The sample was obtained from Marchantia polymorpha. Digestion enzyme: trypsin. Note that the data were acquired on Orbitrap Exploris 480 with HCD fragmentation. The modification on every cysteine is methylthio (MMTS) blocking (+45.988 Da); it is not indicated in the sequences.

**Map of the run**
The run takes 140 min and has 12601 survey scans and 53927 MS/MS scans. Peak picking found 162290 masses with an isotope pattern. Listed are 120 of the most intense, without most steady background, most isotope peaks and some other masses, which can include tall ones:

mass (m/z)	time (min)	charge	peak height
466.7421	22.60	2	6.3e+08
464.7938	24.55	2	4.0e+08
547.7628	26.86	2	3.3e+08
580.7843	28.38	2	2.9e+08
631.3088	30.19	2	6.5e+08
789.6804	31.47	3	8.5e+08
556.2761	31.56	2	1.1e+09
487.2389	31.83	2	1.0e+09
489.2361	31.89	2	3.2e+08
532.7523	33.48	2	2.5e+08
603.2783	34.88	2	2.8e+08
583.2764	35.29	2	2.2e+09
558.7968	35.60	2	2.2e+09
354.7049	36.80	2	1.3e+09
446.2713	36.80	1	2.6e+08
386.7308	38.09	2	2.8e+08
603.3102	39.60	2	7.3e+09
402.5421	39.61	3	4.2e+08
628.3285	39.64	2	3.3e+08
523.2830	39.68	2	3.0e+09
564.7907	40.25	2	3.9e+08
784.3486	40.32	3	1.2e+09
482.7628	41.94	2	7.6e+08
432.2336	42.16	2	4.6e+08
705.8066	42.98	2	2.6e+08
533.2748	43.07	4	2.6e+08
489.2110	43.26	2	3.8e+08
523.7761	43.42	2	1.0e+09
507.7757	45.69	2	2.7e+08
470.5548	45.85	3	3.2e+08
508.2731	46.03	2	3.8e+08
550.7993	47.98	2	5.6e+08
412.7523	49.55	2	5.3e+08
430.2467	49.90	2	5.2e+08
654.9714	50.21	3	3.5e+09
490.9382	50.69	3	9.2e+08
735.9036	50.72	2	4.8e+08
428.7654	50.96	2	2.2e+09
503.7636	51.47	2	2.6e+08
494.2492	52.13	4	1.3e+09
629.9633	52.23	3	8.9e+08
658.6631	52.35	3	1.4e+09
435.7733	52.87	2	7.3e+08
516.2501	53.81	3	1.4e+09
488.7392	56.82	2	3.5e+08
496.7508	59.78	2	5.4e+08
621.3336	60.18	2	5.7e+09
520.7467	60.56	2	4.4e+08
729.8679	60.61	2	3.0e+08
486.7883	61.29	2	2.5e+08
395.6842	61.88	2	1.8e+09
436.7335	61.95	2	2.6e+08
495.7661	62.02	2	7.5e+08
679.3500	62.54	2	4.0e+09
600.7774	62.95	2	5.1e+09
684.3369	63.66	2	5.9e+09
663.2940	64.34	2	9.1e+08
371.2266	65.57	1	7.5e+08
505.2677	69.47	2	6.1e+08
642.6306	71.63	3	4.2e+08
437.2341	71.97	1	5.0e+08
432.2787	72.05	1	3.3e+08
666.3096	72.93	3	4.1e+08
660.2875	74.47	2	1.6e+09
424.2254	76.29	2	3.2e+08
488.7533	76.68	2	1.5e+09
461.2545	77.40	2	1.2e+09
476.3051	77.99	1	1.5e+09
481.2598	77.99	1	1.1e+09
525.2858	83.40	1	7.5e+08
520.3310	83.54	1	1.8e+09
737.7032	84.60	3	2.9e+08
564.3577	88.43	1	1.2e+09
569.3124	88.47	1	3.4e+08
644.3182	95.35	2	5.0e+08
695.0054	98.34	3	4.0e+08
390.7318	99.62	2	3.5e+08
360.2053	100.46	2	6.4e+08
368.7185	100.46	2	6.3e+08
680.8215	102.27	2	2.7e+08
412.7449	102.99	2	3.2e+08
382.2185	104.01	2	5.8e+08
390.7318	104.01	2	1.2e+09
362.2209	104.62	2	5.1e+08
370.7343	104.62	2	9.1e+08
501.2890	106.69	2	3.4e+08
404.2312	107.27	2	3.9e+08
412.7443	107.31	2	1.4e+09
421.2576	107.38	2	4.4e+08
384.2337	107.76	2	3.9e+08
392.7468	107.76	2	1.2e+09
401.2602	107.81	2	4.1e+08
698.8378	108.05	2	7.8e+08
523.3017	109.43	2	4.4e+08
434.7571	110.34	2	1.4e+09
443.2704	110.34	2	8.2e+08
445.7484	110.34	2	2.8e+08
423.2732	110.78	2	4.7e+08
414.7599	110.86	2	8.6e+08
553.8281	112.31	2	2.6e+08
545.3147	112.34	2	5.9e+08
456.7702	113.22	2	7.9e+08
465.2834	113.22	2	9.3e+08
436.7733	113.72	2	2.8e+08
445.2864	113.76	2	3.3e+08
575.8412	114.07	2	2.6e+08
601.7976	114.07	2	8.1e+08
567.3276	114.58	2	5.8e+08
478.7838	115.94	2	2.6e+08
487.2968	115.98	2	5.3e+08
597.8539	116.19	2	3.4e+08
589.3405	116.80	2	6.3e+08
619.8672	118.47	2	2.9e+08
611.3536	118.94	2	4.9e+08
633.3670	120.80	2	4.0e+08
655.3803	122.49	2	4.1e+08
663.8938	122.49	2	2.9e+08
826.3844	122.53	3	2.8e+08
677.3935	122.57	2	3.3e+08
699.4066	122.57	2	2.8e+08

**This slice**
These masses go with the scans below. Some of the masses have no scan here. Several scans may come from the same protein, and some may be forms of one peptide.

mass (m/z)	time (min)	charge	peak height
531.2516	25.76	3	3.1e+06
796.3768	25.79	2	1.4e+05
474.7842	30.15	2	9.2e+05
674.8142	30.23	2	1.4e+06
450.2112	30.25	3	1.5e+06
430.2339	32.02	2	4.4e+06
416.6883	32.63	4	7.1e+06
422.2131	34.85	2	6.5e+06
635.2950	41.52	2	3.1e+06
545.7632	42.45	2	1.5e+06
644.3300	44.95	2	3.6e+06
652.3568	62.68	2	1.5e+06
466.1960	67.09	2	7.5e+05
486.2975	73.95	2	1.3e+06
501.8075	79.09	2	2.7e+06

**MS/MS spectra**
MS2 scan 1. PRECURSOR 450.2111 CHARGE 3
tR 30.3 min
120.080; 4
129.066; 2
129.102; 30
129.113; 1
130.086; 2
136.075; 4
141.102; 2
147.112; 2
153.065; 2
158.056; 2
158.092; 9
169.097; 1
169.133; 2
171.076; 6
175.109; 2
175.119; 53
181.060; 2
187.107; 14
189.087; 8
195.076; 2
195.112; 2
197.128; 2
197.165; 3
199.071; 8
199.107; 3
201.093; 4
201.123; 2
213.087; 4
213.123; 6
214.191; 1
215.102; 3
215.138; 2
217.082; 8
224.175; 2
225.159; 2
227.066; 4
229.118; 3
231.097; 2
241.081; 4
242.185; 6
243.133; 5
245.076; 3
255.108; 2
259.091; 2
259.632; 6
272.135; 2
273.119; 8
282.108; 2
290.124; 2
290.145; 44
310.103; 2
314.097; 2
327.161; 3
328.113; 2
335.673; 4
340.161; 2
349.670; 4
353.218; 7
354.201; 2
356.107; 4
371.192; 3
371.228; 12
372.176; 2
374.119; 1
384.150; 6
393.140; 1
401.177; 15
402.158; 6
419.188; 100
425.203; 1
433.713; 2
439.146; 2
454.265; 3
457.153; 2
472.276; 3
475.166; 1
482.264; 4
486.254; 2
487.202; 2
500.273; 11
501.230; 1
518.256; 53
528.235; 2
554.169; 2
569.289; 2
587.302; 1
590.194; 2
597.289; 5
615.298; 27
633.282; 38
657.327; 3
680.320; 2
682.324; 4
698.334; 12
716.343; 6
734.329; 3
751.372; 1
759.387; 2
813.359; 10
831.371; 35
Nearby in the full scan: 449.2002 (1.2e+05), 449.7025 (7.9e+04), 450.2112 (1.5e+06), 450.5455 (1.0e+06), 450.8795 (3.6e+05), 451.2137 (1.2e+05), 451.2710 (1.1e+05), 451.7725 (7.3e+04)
Suggested sequence: KLEEDTDVEDR
Confidence: confident
Protein: Uncharacterized protein (AXG93_4751s1080, A0A176VFI2)
Matched peaks:
* 129.113 = imm R
* 158.092 = y1-17
* 175.119 = y1
* 187.107 = internal DV-28
* 189.087 = internal DT-28
* 199.071 = internal DT-18
* 201.093 = y3-18^2+
* 201.123 = internal VE-28
* 214.191 = a2
* 215.102 = internal DV
* 215.138 = internal LE-28
* 217.082 = internal DT
* 224.175 = b2-18
* 225.159 = b2-17
* 227.066 = internal ED-18
* 229.118 = internal VE
* 231.097 = internal EE-28
* 241.081 = internal EE-18
* 242.185 = b2
* 243.133 = internal LE
* 245.076 = internal ED
* 259.091 = internal EE
* 259.632 = y4^2+
* 272.135 = y2-18
* 273.119 = y2-17
* 290.145 = y2
* 349.670 = b6-18^2+
* 353.218 = b3-18
* 354.201 = b3-17
* 356.107 = internal EED-18
* 371.228 = b3
* 372.176 = internal LEE
* 374.119 = internal EED
* 401.177 = y3-18
* 402.158 = y3-17
* 419.188 = y3
* 472.276 = a4
* 475.166 = internal EEDT
* 482.264 = b4-18
* 487.202 = internal LEED
* 500.273 = b4
* 501.230 = y4-17
* 518.256 = y4
* 587.302 = a5
* 597.289 = b5-18
* 615.298 = b5
* 633.282 = y5
* 698.334 = b6-18
* 716.343 = b6
* 734.329 = y6
* 813.359 = b7-18
* 831.371 = b7

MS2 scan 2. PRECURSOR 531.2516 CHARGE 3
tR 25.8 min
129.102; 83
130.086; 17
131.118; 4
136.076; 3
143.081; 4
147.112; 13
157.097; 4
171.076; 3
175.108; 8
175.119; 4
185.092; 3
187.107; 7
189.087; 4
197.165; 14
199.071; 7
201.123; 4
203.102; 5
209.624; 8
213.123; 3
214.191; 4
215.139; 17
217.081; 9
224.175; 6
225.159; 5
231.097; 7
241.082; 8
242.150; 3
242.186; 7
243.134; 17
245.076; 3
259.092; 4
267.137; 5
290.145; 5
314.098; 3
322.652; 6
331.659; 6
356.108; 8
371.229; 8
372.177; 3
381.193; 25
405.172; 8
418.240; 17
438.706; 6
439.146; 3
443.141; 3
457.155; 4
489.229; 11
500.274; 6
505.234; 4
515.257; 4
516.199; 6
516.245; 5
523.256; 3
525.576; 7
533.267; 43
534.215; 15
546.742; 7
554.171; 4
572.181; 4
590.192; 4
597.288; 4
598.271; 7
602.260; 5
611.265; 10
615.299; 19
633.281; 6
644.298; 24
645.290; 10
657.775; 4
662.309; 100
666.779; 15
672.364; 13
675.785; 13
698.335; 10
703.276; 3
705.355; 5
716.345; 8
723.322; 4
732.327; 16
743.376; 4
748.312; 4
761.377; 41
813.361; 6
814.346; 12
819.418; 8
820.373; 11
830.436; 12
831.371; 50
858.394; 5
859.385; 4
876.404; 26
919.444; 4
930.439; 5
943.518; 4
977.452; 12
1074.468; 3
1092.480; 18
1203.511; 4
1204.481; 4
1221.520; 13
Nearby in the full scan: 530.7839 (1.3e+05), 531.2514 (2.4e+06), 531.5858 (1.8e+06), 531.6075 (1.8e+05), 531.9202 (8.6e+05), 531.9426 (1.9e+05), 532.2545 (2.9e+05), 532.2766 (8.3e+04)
Compared with scan 1, this peptide measures about 243.12 Da heavier. The peaks in common include scan 1's b2, b3, b4, b5, b6 and b7. Moved by the same mass, divided by the ion's charge: scan 1's y1 to 418.240 (y3 here), y2 to 533.267 (y4 here), y3 to 662.309 (y5 here), y4 to 761.377 (y6 here), y4^2+ to 381.193 (y6^2+ here).
Suggested sequence: KLEEDTDVEDRDK
Confidence: confident
Protein: Uncharacterized protein (AXG93_4751s1080, A0A176VFI2)
Matched peaks:
* 129.102 = y1-18
* 130.086 = y1-17
* 147.112 = y1
* 189.087 = internal DT-28
* 199.071 = internal DT-18
* 209.624 = y3^2+
* 214.191 = a2
* 215.139 = internal LE-28
* 217.081 = internal DT
* 224.175 = b2-18
* 225.159 = b2-17
* 231.097 = internal EE-28
* 241.082 = internal EE-18
* 242.186 = b2
* 243.134 = internal LE
* 245.076 = internal ED
* 259.092 = internal EE
* 267.137 = y4^2+
* 322.652 = y5-18^2+
* 331.659 = y5^2+
* 371.229 = b3
* 372.177 = internal LEE
* 381.193 = y6^2+
* 418.240 = y3
* 438.706 = y7^2+
* 489.229 = y8^2+
* 500.274 = b4
* 515.257 = y4-18
* 516.245 = y4-17
* 525.576 = precursor-17^3+
* 533.267 = y4
* 546.742 = y9^2+
* 597.288 = b5-18
* 598.271 = b5-17
* 602.260 = y10-18^2+
* 611.265 = y10^2+
* 615.299 = b5
* 644.298 = y5-18
* 662.309 = y5
* 666.779 = y11-18^2+
* 675.785 = y11^2+
* 698.335 = b6-18
* 716.345 = b6
* 723.322 = b12^2+
* 732.327 = y12^2+
* 761.377 = y6
* 813.361 = b7-18
* 814.346 = b7-17
* 831.371 = b7
* 858.394 = y7-18
* 859.385 = y7-17
* 876.404 = y7
* 930.439 = b8
* 977.452 = y8
* 1074.468 = y9-18
* 1092.480 = y9
* 1203.511 = y10-18
* 1221.520 = y10
Likely also present: AAVDTVQSDR (2+, m/z 531.26): b2 143.081, y1 175.119, b3 242.150, y2 290.145, y4 505.234, y6 705.355, y7 820.373, y8 919.444

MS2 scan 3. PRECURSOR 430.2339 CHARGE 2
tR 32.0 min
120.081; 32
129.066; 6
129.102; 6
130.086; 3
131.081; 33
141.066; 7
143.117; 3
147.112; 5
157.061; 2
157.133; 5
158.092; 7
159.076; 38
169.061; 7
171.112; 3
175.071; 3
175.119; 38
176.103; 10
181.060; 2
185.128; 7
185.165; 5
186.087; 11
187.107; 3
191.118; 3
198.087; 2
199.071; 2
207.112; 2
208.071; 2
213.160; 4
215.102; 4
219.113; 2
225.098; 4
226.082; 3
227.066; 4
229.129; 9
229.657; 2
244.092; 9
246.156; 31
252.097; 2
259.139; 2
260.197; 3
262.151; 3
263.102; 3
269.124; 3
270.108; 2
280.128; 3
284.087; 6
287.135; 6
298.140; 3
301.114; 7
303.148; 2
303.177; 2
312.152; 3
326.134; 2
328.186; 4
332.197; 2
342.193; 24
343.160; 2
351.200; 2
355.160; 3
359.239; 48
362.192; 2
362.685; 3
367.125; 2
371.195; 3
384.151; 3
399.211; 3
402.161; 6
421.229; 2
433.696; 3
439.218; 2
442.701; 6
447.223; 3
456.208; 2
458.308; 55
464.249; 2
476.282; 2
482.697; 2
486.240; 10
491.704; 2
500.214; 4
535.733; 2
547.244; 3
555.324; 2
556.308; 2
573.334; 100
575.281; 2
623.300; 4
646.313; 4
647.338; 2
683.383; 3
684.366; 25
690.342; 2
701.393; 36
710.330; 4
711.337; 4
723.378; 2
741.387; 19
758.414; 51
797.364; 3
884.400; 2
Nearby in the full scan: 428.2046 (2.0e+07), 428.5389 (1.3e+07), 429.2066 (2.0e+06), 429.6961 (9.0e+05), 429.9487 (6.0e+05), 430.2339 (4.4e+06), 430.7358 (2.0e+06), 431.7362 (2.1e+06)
Suggested sequence: TGQDVLAR
Confidence: confident
Protein: Uncharacterized protein (AXG93_4751s1080, A0A176VFI2)
Matched peaks:
* 131.081 = a2
* 141.066 = b2-18
* 157.133 = internal LA-28
* 158.092 = y1-17
* 159.076 = b2
* 175.119 = y1
* 185.128 = internal LA
* 185.165 = internal VL-28
* 186.087 = internal GQ
* 187.107 = internal DV-28
* 213.160 = internal VL
* 215.102 = internal DV
* 229.129 = y2-17
* 229.657 = y4^2+
* 244.092 = internal QD
* 246.156 = y2
* 259.139 = a3
* 269.124 = b3-18
* 270.108 = b3-17
* 287.135 = b3
* 301.114 = internal GQD
* 328.186 = internal DVL
* 342.193 = y6-18^2+
* 343.160 = internal QDV
* 351.200 = y6^2+
* 359.239 = y3
* 371.195 = y7-17^2+
* 384.151 = b4-18
* 402.161 = b4
* 421.229 = precursor-18^2+
* 458.308 = y4
* 555.324 = y5-18
* 556.308 = y5-17
* 573.334 = y5
* 683.383 = y6-18
* 684.366 = y6-17
* 701.393 = y6
* 741.387 = y7-17
* 758.414 = y7

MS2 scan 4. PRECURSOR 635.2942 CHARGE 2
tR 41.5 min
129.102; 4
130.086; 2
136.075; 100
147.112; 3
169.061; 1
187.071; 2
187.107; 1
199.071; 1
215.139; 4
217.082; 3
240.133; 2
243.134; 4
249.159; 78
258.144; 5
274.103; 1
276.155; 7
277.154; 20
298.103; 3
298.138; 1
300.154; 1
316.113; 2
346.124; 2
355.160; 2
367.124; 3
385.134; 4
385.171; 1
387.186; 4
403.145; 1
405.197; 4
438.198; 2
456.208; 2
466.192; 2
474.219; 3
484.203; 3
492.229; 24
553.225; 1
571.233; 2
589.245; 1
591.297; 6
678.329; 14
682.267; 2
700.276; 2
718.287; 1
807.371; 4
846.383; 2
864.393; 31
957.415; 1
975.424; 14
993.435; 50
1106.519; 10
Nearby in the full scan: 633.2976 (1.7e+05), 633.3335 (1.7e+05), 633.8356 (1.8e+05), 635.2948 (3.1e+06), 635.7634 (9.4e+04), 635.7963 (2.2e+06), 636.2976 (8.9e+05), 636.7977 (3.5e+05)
Suggested sequence: YLEGESVSEEK
Confidence: confident
Protein: Uncharacterized protein (AXG93_4751s1080, A0A176VFI2)
Matched peaks:
* 129.102 = y1-18
* 130.086 = y1-17
* 136.075 = imm Y
* 147.112 = y1
* 169.061 = internal EG-18
* 187.071 = internal EG
* 187.107 = internal SV
* 199.071 = internal ES-18
* 215.139 = internal LE-28
* 217.082 = internal ES
* 243.134 = internal LE
* 249.159 = a2
* 258.144 = y2-18
* 274.103 = internal GES
* 276.155 = y2
* 277.154 = b2
* 298.103 = internal EGE-18
* 300.154 = internal LEG
* 316.113 = internal EGE
* 346.124 = internal SEE
* 387.186 = y3-18
* 403.145 = internal EGES
* 405.197 = y3
* 474.219 = y4-18
* 492.229 = y4
* 591.297 = y5
* 678.329 = y6
* 807.371 = y7
* 846.383 = y8-18
* 864.393 = y8
* 975.424 = y9-18
* 993.435 = y9
* 1106.519 = y10

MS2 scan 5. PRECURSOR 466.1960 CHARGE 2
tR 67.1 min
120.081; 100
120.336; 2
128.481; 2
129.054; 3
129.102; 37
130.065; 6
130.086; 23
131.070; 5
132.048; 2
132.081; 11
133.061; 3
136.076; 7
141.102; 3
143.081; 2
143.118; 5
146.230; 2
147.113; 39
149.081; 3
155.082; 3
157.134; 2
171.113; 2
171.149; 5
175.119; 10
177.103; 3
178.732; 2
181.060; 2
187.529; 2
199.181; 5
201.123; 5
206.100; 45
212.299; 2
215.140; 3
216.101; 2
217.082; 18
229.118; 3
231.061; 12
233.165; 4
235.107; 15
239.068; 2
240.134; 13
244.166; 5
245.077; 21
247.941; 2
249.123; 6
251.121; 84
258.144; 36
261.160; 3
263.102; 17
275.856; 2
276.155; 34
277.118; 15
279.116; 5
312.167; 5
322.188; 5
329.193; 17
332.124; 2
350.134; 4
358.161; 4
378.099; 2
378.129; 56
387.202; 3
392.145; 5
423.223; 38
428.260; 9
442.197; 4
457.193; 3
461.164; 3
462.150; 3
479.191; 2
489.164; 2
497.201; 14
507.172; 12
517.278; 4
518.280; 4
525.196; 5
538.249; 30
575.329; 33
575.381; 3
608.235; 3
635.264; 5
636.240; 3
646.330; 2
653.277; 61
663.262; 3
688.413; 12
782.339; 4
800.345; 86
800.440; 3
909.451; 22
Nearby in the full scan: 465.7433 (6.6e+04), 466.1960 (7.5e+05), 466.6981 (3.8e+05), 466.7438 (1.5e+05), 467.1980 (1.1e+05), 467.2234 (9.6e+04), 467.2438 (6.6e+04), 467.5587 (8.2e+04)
Suggested sequence: MFDDFEK
Confidence: confident
Protein: Eukaryotic translation initiation factor 3 subunit B (AXG93_2646s1190, A0A176W7B0)
Matched peaks:
* 120.081 = imm F
* 129.102 = y1-18
* 130.086 = y1-17
* 147.113 = y1
* 231.061 = internal DD
* 235.107 = internal FD-28
* 249.123 = internal FE-28
* 251.121 = a2
* 258.144 = y2-18
* 263.102 = internal FD
* 276.155 = y2
* 277.118 = internal FE
* 279.116 = b2
* 378.129 = internal FDD
* 392.145 = internal DFE
* 423.223 = y3
* 457.193 = precursor-18^2+
* 507.172 = internal DDFE
* 525.196 = internal FDDF
* 538.249 = y4
* 635.264 = y5-18
* 653.277 = y5
* 782.339 = y6-18
* 800.345 = y6

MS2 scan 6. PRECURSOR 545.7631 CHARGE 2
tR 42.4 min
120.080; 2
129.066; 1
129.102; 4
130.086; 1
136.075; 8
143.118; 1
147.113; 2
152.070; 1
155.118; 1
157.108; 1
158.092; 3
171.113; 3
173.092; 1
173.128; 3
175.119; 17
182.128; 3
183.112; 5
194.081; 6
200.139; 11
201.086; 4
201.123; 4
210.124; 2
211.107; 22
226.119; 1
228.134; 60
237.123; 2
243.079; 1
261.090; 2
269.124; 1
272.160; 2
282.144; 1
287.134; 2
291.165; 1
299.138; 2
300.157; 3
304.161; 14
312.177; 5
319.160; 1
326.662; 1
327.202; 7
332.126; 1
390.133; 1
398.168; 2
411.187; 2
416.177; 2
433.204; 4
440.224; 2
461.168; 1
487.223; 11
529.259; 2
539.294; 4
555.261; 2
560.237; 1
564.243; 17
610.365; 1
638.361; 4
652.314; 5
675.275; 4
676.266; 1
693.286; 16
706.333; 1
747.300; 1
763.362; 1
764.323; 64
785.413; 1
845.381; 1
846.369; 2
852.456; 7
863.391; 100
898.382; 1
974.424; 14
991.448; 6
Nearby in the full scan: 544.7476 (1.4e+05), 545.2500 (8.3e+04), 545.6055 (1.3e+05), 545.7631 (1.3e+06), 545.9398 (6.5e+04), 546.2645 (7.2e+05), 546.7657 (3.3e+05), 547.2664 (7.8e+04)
Suggested sequence: VQVAEMEER
Confidence: confident
Protein: Uncharacterized protein (AXG93_4751s1080, A0A176VFI2)
Matched peaks:
* 143.118 = internal VA-28
* 157.108 = y1-18
* 158.092 = y1-17
* 171.113 = internal VA
* 173.092 = internal AE-28
* 175.119 = y1
* 200.139 = a2
* 201.086 = internal AE
* 210.124 = b2-18
* 211.107 = b2-17
* 228.134 = b2
* 243.079 = internal EM-18
* 261.090 = internal EM
* 282.144 = internal VAE-18
* 287.134 = y2-17
* 300.157 = internal VAE
* 304.161 = y2
* 327.202 = b3
* 332.126 = internal AEM
* 390.133 = internal EME
* 416.177 = y3-17
* 433.204 = y3
* 461.168 = internal AEME
* 487.223 = y8-18^2+
* 564.243 = y4
* 675.275 = y5-18
* 676.266 = y5-17
* 693.286 = y5
* 747.300 = y6-17
* 764.323 = y6
* 845.381 = y7-18
* 846.369 = y7-17
* 863.391 = y7
* 974.424 = y8-17
* 991.448 = y8

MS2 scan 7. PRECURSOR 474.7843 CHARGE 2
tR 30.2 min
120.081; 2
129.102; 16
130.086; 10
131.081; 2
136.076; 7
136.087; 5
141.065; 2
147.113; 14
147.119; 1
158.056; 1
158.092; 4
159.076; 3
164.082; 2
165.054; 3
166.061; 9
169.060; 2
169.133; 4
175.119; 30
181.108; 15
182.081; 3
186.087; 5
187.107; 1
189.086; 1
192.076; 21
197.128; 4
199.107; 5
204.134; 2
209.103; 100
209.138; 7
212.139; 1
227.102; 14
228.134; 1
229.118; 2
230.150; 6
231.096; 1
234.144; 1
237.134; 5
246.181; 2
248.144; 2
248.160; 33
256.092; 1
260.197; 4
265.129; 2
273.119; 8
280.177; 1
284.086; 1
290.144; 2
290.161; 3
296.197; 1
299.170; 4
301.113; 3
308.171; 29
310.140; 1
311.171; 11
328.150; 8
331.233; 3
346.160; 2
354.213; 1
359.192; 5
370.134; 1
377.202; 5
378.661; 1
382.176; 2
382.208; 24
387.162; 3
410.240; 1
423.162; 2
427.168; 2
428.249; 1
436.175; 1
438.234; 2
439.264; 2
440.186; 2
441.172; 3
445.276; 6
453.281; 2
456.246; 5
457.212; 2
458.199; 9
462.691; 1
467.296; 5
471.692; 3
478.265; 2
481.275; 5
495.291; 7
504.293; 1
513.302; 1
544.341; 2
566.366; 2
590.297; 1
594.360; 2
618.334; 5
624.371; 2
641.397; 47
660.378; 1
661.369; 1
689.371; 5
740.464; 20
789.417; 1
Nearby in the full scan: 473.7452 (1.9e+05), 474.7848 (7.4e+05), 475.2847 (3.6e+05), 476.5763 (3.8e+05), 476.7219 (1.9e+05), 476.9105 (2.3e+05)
Suggested sequence: AHVPVNALK
Confidence: confident
Protein: Uncharacterized protein (AXG93_4751s1080, A0A176VFI2)
Matched peaks:
* 129.102 = y1-18
* 130.086 = y1-17
* 147.113 = y1
* 158.092 = internal NA-28
* 169.133 = internal VP-28
* 181.108 = a2
* 186.087 = internal NA
* 197.128 = internal VP
* 209.103 = b2
* 209.138 = internal HV-28
* 237.134 = internal HV
* 260.197 = y2
* 280.177 = a3
* 290.161 = b3-18
* 296.197 = internal VPV
* 299.170 = internal NAL
* 308.171 = b3
* 311.171 = internal PVN
* 331.233 = y3
* 382.208 = internal PVNA
* 410.240 = internal VPVN
* 428.249 = y4-17
* 439.264 = y8^2+
* 445.276 = y4
* 495.291 = internal PVNAL
* 504.293 = b5
* 544.341 = y5
* 618.334 = b6
* 624.371 = y6-17
* 641.397 = y6
* 689.371 = b7
* 740.464 = y7

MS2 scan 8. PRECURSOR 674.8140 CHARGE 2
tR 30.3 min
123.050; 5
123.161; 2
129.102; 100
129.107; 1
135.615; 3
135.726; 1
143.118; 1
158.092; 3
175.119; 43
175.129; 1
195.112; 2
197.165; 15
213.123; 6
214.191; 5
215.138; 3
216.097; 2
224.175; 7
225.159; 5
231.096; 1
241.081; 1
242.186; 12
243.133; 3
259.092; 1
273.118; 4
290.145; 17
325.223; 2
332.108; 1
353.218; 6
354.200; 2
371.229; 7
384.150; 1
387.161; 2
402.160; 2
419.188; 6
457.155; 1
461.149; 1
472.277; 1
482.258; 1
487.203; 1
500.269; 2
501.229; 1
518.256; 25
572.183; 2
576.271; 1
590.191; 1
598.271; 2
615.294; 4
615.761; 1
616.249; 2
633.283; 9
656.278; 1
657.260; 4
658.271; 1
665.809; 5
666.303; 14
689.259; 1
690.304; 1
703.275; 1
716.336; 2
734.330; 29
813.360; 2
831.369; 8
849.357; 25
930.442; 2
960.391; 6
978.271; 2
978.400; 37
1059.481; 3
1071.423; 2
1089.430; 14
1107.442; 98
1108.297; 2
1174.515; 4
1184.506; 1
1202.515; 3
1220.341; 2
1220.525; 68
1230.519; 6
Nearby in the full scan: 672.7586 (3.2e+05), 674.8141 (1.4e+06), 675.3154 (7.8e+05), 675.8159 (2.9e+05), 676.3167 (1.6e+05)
The same neutral mass as scan 1, at another charge and at about the same time. Shared peaks include that scan's b5, b7, y1, y2, y3, y4, y5 and y6.
Suggested sequence: KLEEDTDVEDR
Confidence: confident
Protein: Uncharacterized protein (AXG93_4751s1080, A0A176VFI2)
Matched peaks:
* 158.092 = y1-17
* 175.119 = y1
* 214.191 = a2
* 215.138 = internal LE-28
* 224.175 = b2-18
* 225.159 = b2-17
* 231.096 = internal EE-28
* 241.081 = internal EE-18
* 242.186 = b2
* 243.133 = internal LE
* 259.092 = internal EE
* 273.118 = y2-17
* 290.145 = y2
* 332.108 = internal DTD
* 353.218 = b3-18
* 354.200 = b3-17
* 371.229 = b3
* 402.160 = y3-17
* 419.188 = y3
* 461.149 = internal EDTD
* 472.277 = a4
* 482.258 = b4-18
* 487.203 = internal LEED
* 500.269 = b4
* 501.229 = y4-17
* 518.256 = y4
* 598.271 = b5-17
* 615.294 = b5
* 633.283 = y5
* 665.809 = precursor-18^2+
* 666.303 = precursor-17^2+
* 734.330 = y6
* 813.360 = b7-18
* 831.369 = b7
* 849.357 = y7
* 930.442 = b8
* 960.391 = y8-18
* 978.400 = y8
* 1059.481 = b9
* 1089.430 = y9-18
* 1107.442 = y9
* 1174.515 = b10
* 1202.515 = y10-18
* 1220.525 = y10

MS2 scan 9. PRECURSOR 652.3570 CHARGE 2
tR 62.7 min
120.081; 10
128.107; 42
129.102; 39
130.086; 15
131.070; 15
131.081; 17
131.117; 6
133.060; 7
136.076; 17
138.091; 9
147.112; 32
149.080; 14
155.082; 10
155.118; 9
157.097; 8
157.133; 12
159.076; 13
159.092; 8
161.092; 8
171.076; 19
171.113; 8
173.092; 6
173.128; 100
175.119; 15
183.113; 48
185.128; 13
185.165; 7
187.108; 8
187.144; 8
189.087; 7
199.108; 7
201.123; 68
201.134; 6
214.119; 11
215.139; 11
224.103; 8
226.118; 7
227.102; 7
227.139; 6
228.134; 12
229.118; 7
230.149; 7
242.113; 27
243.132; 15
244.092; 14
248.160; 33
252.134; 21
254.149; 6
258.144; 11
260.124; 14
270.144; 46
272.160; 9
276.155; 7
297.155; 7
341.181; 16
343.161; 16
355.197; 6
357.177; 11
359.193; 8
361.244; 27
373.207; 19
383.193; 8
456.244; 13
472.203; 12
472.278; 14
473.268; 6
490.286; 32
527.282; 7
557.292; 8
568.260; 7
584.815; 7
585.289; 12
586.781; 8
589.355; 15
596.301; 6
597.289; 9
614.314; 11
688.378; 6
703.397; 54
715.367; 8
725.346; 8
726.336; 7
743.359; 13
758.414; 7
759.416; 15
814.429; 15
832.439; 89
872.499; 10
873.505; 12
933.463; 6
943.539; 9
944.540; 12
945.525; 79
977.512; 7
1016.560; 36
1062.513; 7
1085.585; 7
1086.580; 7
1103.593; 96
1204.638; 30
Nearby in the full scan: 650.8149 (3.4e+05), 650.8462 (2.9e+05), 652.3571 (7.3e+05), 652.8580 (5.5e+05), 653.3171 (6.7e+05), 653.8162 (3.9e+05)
Suggested sequence: VTSALENVEITK
Confidence: confident
Protein: PROP1-like PPR domain-containing protein (AXG93_2891s1210, A0A176WLQ6)
Matched peaks:
* 129.102 = y1-18
* 130.086 = y1-17
* 131.081 = internal SA-28
* 147.112 = y1
* 157.133 = internal AL-28
* 159.076 = internal SA
* 161.092 = internal TS-28
* 171.076 = internal TS-18
* 173.128 = a2
* 183.113 = b2-18
* 185.128 = internal AL
* 187.144 = internal IT-28
* 189.087 = internal TS
* 201.123 = b2
* 214.119 = internal NV
* 215.139 = internal IT
* 229.118 = internal VE
* 230.149 = y2-18
* 242.113 = internal TSA-18
* 243.132 = internal LE
* 244.092 = internal EN
* 248.160 = y2
* 254.149 = internal SAL-18
* 260.124 = internal TSA
* 270.144 = b3-18
* 272.160 = internal SAL
* 341.181 = b4-18
* 343.161 = internal ENV
* 357.177 = internal LEN
* 359.193 = b4
* 361.244 = y3
* 373.207 = internal TSAL
* 456.244 = internal LENV
* 472.203 = internal ENVE
* 472.278 = b5
* 473.268 = y8^2+
* 490.286 = y4
* 589.355 = y5
* 703.397 = y6
* 715.367 = b7
* 814.429 = b8
* 832.439 = y7
* 945.525 = y8
* 1016.560 = y9
* 1085.585 = y10-18
* 1086.580 = y10-18 isotope
* 1103.593 = y10
* 1204.638 = y11

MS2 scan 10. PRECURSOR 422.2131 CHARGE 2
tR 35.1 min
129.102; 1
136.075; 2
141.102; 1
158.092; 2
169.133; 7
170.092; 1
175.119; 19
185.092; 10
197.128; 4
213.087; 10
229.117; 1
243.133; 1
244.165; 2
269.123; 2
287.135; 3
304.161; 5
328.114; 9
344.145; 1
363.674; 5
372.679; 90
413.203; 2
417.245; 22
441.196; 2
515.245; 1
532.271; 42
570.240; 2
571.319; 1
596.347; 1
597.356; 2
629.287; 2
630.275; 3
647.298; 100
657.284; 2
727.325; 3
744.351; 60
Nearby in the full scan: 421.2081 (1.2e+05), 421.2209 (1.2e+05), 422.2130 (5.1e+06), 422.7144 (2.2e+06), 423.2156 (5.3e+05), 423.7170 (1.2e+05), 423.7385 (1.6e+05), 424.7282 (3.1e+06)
Suggested sequence: VPDDLER
Confidence: confident
Protein: Uncharacterized protein (AXG93_4751s1080, A0A176VFI2)
Matched peaks:
* 158.092 = y1-17
* 169.133 = a2
* 175.119 = y1
* 185.092 = internal PD-28
* 197.128 = b2
* 213.087 = internal PD
* 229.117 = internal DL
* 243.133 = internal LE
* 287.135 = y2-17
* 304.161 = y2
* 328.114 = internal PDD
* 344.145 = internal DDL
* 363.674 = y6-18^2+
* 372.679 = y6^2+
* 417.245 = y3
* 441.196 = internal PDDL
* 515.245 = y4-17
* 532.271 = y4
* 570.240 = internal PDDLE
* 629.287 = y5-18
* 630.275 = y5-17
* 647.298 = y5
* 727.325 = y6-17
* 744.351 = y6

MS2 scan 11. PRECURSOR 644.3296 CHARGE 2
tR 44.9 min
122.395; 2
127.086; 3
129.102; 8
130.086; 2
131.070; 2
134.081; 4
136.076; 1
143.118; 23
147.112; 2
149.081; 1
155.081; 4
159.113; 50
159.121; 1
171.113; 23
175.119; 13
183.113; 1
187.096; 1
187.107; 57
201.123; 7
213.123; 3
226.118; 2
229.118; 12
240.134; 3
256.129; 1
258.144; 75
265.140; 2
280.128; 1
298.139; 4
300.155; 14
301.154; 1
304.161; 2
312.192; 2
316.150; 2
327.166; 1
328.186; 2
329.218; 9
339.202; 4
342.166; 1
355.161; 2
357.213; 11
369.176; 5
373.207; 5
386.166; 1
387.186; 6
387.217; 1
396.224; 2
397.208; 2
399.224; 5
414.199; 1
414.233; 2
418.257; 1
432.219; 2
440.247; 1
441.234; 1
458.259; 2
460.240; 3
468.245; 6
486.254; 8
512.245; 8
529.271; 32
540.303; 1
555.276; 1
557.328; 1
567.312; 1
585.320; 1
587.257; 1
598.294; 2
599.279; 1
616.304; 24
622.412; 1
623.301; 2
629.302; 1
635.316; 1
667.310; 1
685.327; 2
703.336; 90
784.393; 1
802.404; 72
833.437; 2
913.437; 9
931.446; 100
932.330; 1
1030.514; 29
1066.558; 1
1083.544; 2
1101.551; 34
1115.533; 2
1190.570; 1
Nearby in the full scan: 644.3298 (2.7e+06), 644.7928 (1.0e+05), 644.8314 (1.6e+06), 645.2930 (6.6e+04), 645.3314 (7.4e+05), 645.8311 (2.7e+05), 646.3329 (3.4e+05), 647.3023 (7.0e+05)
Suggested sequence: SVAVEVSSPGAER
Confidence: confident
Protein: Uncharacterized protein (AXG93_4751s1080, A0A176VFI2)
Matched peaks:
* 127.086 = internal PG-28
* 143.118 = internal VA-28
* 155.081 = internal PG
* 159.113 = a2
* 171.113 = internal VA
* 175.119 = y1
* 187.107 = b2
* 201.123 = internal VE-28
* 226.118 = internal PGA
* 229.118 = internal VE
* 240.134 = b3-18
* 258.144 = b3
* 298.139 = internal EVS-18
* 300.155 = internal AVE
* 304.161 = y2
* 316.150 = internal EVS
* 328.186 = internal VEV
* 329.218 = a4
* 339.202 = b4-18
* 355.161 = internal PGAE
* 357.213 = b4
* 399.224 = internal VAVE
* 432.219 = y4
* 458.259 = a5
* 468.245 = b5-18
* 486.254 = b5
* 512.245 = y5-17
* 529.271 = y5
* 557.328 = a6
* 567.312 = b6-18
* 585.320 = b6
* 598.294 = y6-18
* 599.279 = y6-17
* 616.304 = y6
* 685.327 = y7-18
* 703.336 = y7
* 784.393 = y8-18
* 802.404 = y8
* 913.437 = y9-18
* 931.446 = y9
* 1030.514 = y10
* 1083.544 = y11-18
* 1101.551 = y11

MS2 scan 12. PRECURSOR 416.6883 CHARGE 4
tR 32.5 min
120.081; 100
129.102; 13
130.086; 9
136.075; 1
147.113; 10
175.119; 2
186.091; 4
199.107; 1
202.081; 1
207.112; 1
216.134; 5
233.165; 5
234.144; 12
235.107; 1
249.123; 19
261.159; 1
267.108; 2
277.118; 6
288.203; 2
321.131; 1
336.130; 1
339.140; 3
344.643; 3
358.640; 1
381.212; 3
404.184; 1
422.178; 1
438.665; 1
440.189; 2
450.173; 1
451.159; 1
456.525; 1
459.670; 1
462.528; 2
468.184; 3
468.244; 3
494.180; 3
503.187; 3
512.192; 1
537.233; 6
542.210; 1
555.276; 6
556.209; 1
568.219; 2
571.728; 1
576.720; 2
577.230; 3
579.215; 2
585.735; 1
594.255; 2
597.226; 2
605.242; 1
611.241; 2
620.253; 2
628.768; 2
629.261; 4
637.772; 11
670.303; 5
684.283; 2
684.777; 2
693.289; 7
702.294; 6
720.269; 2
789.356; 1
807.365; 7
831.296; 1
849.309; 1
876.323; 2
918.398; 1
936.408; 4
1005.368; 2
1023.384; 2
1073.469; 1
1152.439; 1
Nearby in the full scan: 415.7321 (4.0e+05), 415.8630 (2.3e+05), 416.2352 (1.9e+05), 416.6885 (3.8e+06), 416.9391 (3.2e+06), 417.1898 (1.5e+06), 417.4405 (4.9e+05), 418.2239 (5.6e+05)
Suggested sequence: IFESNHEHDSSFSK
Confidence: confident
Protein: Uncharacterized protein (AXG93_4751s1080, A0A176VFI2)
Matched peaks:
* 120.081 = imm F
* 129.102 = y1-18
* 130.086 = y1-17
* 147.113 = y1
* 202.081 = internal SN
* 207.112 = internal SF-28
* 216.134 = y2-18
* 233.165 = a2
* 234.144 = y2
* 235.107 = internal SF
* 249.123 = internal FE-28
* 261.159 = b2
* 267.108 = internal HE
* 277.118 = internal FE
* 321.131 = internal SNH-18
* 339.140 = internal SNH
* 381.212 = y3
* 404.184 = y7^2+
* 468.184 = internal ESNH
* 468.244 = y4
* 537.233 = y9^2+
* 555.276 = y5
* 594.255 = y10^2+
* 628.768 = y11-18^2+
* 629.261 = y11-17^2+
* 637.772 = y11^2+
* 670.303 = y6
* 693.289 = y12-18^2+
* 702.294 = y12^2+
* 789.356 = y7-18
* 807.365 = y7
* 918.398 = y8-18
* 936.408 = y8
* 1073.469 = y9

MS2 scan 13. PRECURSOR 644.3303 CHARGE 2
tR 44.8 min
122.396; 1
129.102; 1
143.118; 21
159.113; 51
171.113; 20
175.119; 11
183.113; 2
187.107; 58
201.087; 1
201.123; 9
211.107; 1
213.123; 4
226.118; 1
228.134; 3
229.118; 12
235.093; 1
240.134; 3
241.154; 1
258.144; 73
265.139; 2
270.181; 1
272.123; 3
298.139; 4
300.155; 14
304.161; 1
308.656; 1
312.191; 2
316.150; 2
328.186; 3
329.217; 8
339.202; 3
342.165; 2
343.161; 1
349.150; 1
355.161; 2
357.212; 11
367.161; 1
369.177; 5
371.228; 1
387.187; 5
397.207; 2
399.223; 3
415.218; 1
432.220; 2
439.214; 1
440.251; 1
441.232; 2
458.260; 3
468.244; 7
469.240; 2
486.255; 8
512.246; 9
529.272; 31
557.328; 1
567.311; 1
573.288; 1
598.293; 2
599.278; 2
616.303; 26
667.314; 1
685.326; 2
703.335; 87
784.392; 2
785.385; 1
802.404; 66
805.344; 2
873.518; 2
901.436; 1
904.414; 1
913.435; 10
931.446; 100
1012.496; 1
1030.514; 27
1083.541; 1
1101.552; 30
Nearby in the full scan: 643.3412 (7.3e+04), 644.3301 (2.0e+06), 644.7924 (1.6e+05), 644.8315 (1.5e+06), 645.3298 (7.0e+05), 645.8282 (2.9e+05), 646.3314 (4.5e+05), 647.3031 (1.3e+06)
Same precursor as scan 11 and at about the same time. Recurring here: that scan's y4, y5, y6, y7, y8, y9, y10 and y11.
Suggested sequence: SVAVEVSSPGAER
Confidence: confident
Protein: Uncharacterized protein (AXG93_4751s1080, A0A176VFI2)
Matched peaks:
* 143.118 = internal VA-28
* 159.113 = a2
* 171.113 = internal VA
* 175.119 = y1
* 187.107 = b2
* 201.087 = internal AE
* 201.123 = internal VE-28
* 211.107 = internal VE-18
* 226.118 = internal PGA
* 229.118 = internal VE
* 240.134 = b3-18
* 258.144 = b3
* 270.181 = internal VAV
* 272.123 = internal SSP
* 298.139 = internal EVS-18
* 300.155 = internal AVE
* 304.161 = y2
* 308.656 = y6^2+
* 316.150 = internal EVS
* 328.186 = internal VEV
* 329.217 = a4
* 339.202 = b4-18
* 355.161 = internal PGAE
* 357.212 = b4
* 399.223 = internal VAVE
* 415.218 = internal VEVS
* 432.220 = y4
* 458.260 = a5
* 468.244 = b5-18
* 486.255 = b5
* 512.246 = y5-17
* 529.272 = y5
* 567.311 = b6-18
* 598.293 = y6-18
* 599.278 = y6-17
* 616.303 = y6
* 685.326 = y7-18
* 703.335 = y7
* 784.392 = y8-18
* 802.404 = y8
* 913.435 = y9-18
* 931.446 = y9
* 1012.496 = y10-18
* 1030.514 = y10
* 1083.541 = y11-18
* 1101.552 = y11

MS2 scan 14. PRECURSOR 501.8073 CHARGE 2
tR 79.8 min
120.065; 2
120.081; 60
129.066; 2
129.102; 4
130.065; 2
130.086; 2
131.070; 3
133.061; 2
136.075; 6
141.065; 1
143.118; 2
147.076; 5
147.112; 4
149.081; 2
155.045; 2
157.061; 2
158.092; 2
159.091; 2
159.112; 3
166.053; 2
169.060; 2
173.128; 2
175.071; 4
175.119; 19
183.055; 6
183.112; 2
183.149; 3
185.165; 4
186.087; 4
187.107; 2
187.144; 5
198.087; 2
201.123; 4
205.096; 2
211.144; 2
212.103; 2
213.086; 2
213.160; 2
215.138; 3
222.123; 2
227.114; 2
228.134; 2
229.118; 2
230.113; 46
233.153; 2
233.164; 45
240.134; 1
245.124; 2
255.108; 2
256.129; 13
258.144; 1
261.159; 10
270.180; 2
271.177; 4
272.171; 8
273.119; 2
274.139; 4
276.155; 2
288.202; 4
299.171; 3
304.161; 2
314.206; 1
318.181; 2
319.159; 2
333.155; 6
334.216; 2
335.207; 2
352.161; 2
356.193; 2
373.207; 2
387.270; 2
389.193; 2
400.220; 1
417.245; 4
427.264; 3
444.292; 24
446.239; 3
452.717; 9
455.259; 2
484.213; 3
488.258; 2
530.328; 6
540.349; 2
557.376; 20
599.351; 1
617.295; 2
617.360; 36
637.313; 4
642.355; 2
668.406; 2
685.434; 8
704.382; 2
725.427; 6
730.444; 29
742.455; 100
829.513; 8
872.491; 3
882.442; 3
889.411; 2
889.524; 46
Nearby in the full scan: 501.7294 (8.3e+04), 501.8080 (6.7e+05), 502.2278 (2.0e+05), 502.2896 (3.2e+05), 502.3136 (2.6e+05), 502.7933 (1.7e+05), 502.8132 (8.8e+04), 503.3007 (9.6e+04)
Suggested sequence: IFGQIGVIR
Confidence: confident
Protein: Eukaryotic translation initiation factor 3 subunit B (AXG93_2646s1190, A0A176W7B0)
Matched peaks:
* 120.081 = imm F
* 158.092 = y1-17
* 175.119 = y1
* 185.165 = internal VI-28
* 186.087 = internal GQ
* 205.096 = internal FG
* 213.160 = internal VI
* 233.164 = a2
* 261.159 = b2
* 270.180 = internal IGV
* 271.177 = y2-17
* 288.202 = y2
* 299.171 = internal GQI
* 318.181 = b3
* 333.155 = internal FGQ
* 356.193 = internal GQIG
* 387.270 = y3
* 427.264 = y4-17
* 444.292 = y4
* 446.239 = b4
* 540.349 = y5-17
* 557.376 = y5
* 668.406 = y6-17
* 685.434 = y6
* 725.427 = y7-17
* 742.455 = y7
* 872.491 = y8-17
* 889.524 = y8
Likely also present: SSVISLIER (2+, m/z 502.29): b2 175.071, b3 274.139, y2 304.161, y3 417.245, y4 530.328, y5 617.360, y6 730.444, y7 829.513

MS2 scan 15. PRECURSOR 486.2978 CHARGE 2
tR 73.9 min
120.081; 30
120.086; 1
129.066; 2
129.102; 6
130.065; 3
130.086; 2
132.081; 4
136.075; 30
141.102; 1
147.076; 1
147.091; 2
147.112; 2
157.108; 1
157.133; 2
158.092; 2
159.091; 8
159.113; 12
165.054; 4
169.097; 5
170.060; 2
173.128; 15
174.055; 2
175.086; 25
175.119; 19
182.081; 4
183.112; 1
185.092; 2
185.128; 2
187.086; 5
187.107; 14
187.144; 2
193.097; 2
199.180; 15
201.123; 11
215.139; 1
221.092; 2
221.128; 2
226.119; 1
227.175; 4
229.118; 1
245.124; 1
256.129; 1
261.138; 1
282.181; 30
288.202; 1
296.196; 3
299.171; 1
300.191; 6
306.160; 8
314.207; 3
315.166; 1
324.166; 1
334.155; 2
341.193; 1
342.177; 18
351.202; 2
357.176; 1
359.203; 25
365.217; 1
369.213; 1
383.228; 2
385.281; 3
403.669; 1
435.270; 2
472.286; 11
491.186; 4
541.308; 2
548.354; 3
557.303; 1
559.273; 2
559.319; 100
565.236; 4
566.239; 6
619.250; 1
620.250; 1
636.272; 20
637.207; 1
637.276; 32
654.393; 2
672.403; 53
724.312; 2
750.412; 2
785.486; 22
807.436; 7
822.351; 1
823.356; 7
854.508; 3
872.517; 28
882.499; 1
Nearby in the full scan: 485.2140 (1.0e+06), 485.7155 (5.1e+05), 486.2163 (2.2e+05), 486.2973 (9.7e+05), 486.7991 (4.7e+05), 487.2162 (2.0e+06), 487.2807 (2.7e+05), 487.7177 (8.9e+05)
Suggested sequence: VSLISIPSR
Confidence: confident
Protein: Eukaryotic translation initiation factor 3 subunit B (AXG93_2646s1190, A0A176W7B0)
Matched peaks:
* 157.108 = y1-18
* 158.092 = y1-17
* 159.113 = a2
* 169.097 = b2-18
* 173.128 = internal SL-28
* 175.119 = y1
* 183.112 = internal SL-18
* 185.092 = internal PS
* 187.107 = b2
* 199.180 = internal LI-28
* 201.123 = internal SL
* 227.175 = internal LI
* 245.124 = y2-17
* 282.181 = b3-18
* 296.196 = internal SLI-18
* 300.191 = b3
* 314.207 = internal SLI
* 341.193 = y3-18
* 342.177 = y3-17
* 359.203 = y3
* 472.286 = y4
* 541.308 = y5-18
* 559.319 = y5
* 654.393 = y6-18
* 672.403 = y6
* 785.486 = y7
* 854.508 = y8-18
* 872.517 = y8

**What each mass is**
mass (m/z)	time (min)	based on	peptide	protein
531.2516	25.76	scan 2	KLEEDTDVEDRDK	Uncharacterized protein (A0A176VFI2)
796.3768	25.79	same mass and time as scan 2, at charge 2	KLEEDTDVEDRDK	Uncharacterized protein (A0A176VFI2)
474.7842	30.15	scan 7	AHVPVNALK	Uncharacterized protein (A0A176VFI2)
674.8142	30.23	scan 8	KLEEDTDVEDR	Uncharacterized protein (A0A176VFI2)
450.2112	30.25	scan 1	KLEEDTDVEDR	Uncharacterized protein (A0A176VFI2)
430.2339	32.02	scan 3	TGQDVLAR	Uncharacterized protein (A0A176VFI2)
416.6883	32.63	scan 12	IFESNHEHDSSFSK	Uncharacterized protein (A0A176VFI2)
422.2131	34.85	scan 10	VPDDLER	Uncharacterized protein (A0A176VFI2)
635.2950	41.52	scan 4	YLEGESVSEEK	Uncharacterized protein (A0A176VFI2)
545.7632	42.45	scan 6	VQVAEMEER	Uncharacterized protein (A0A176VFI2)
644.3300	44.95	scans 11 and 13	SVAVEVSSPGAER	Uncharacterized protein (A0A176VFI2)
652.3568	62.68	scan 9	VTSALENVEITK	PROP1-like PPR domain-containing protein (A0A176WLQ6)
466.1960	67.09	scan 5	MFDDFEK	Eukaryotic translation initiation factor 3 subunit B (A0A176W7B0)
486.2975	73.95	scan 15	VSLISIPSR	Eukaryotic translation initiation factor 3 subunit B (A0A176W7B0)
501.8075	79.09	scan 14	IFGQIGVIR	Eukaryotic translation initiation factor 3 subunit B (A0A176W7B0)

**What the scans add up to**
- Scans 1, 2, 3, 4, 6, 7, 8, 10, 11, 12 and 13: 9 peptides of Uncharacterized protein (AXG93_4751s1080, A0A176VFI2). These scans cover residues 346-353, 538-550, 564-577, 580-588, 750-762, 766-772, 782-792 and 837-845 of its 853 residues.
- Scans 5, 14 and 15: 3 peptides of Eukaryotic translation initiation factor 3 subunit B (AXG93_2646s1190, A0A176W7B0). These scans cover residues 95-103, 154-160 and 412-420 of its 740 residues.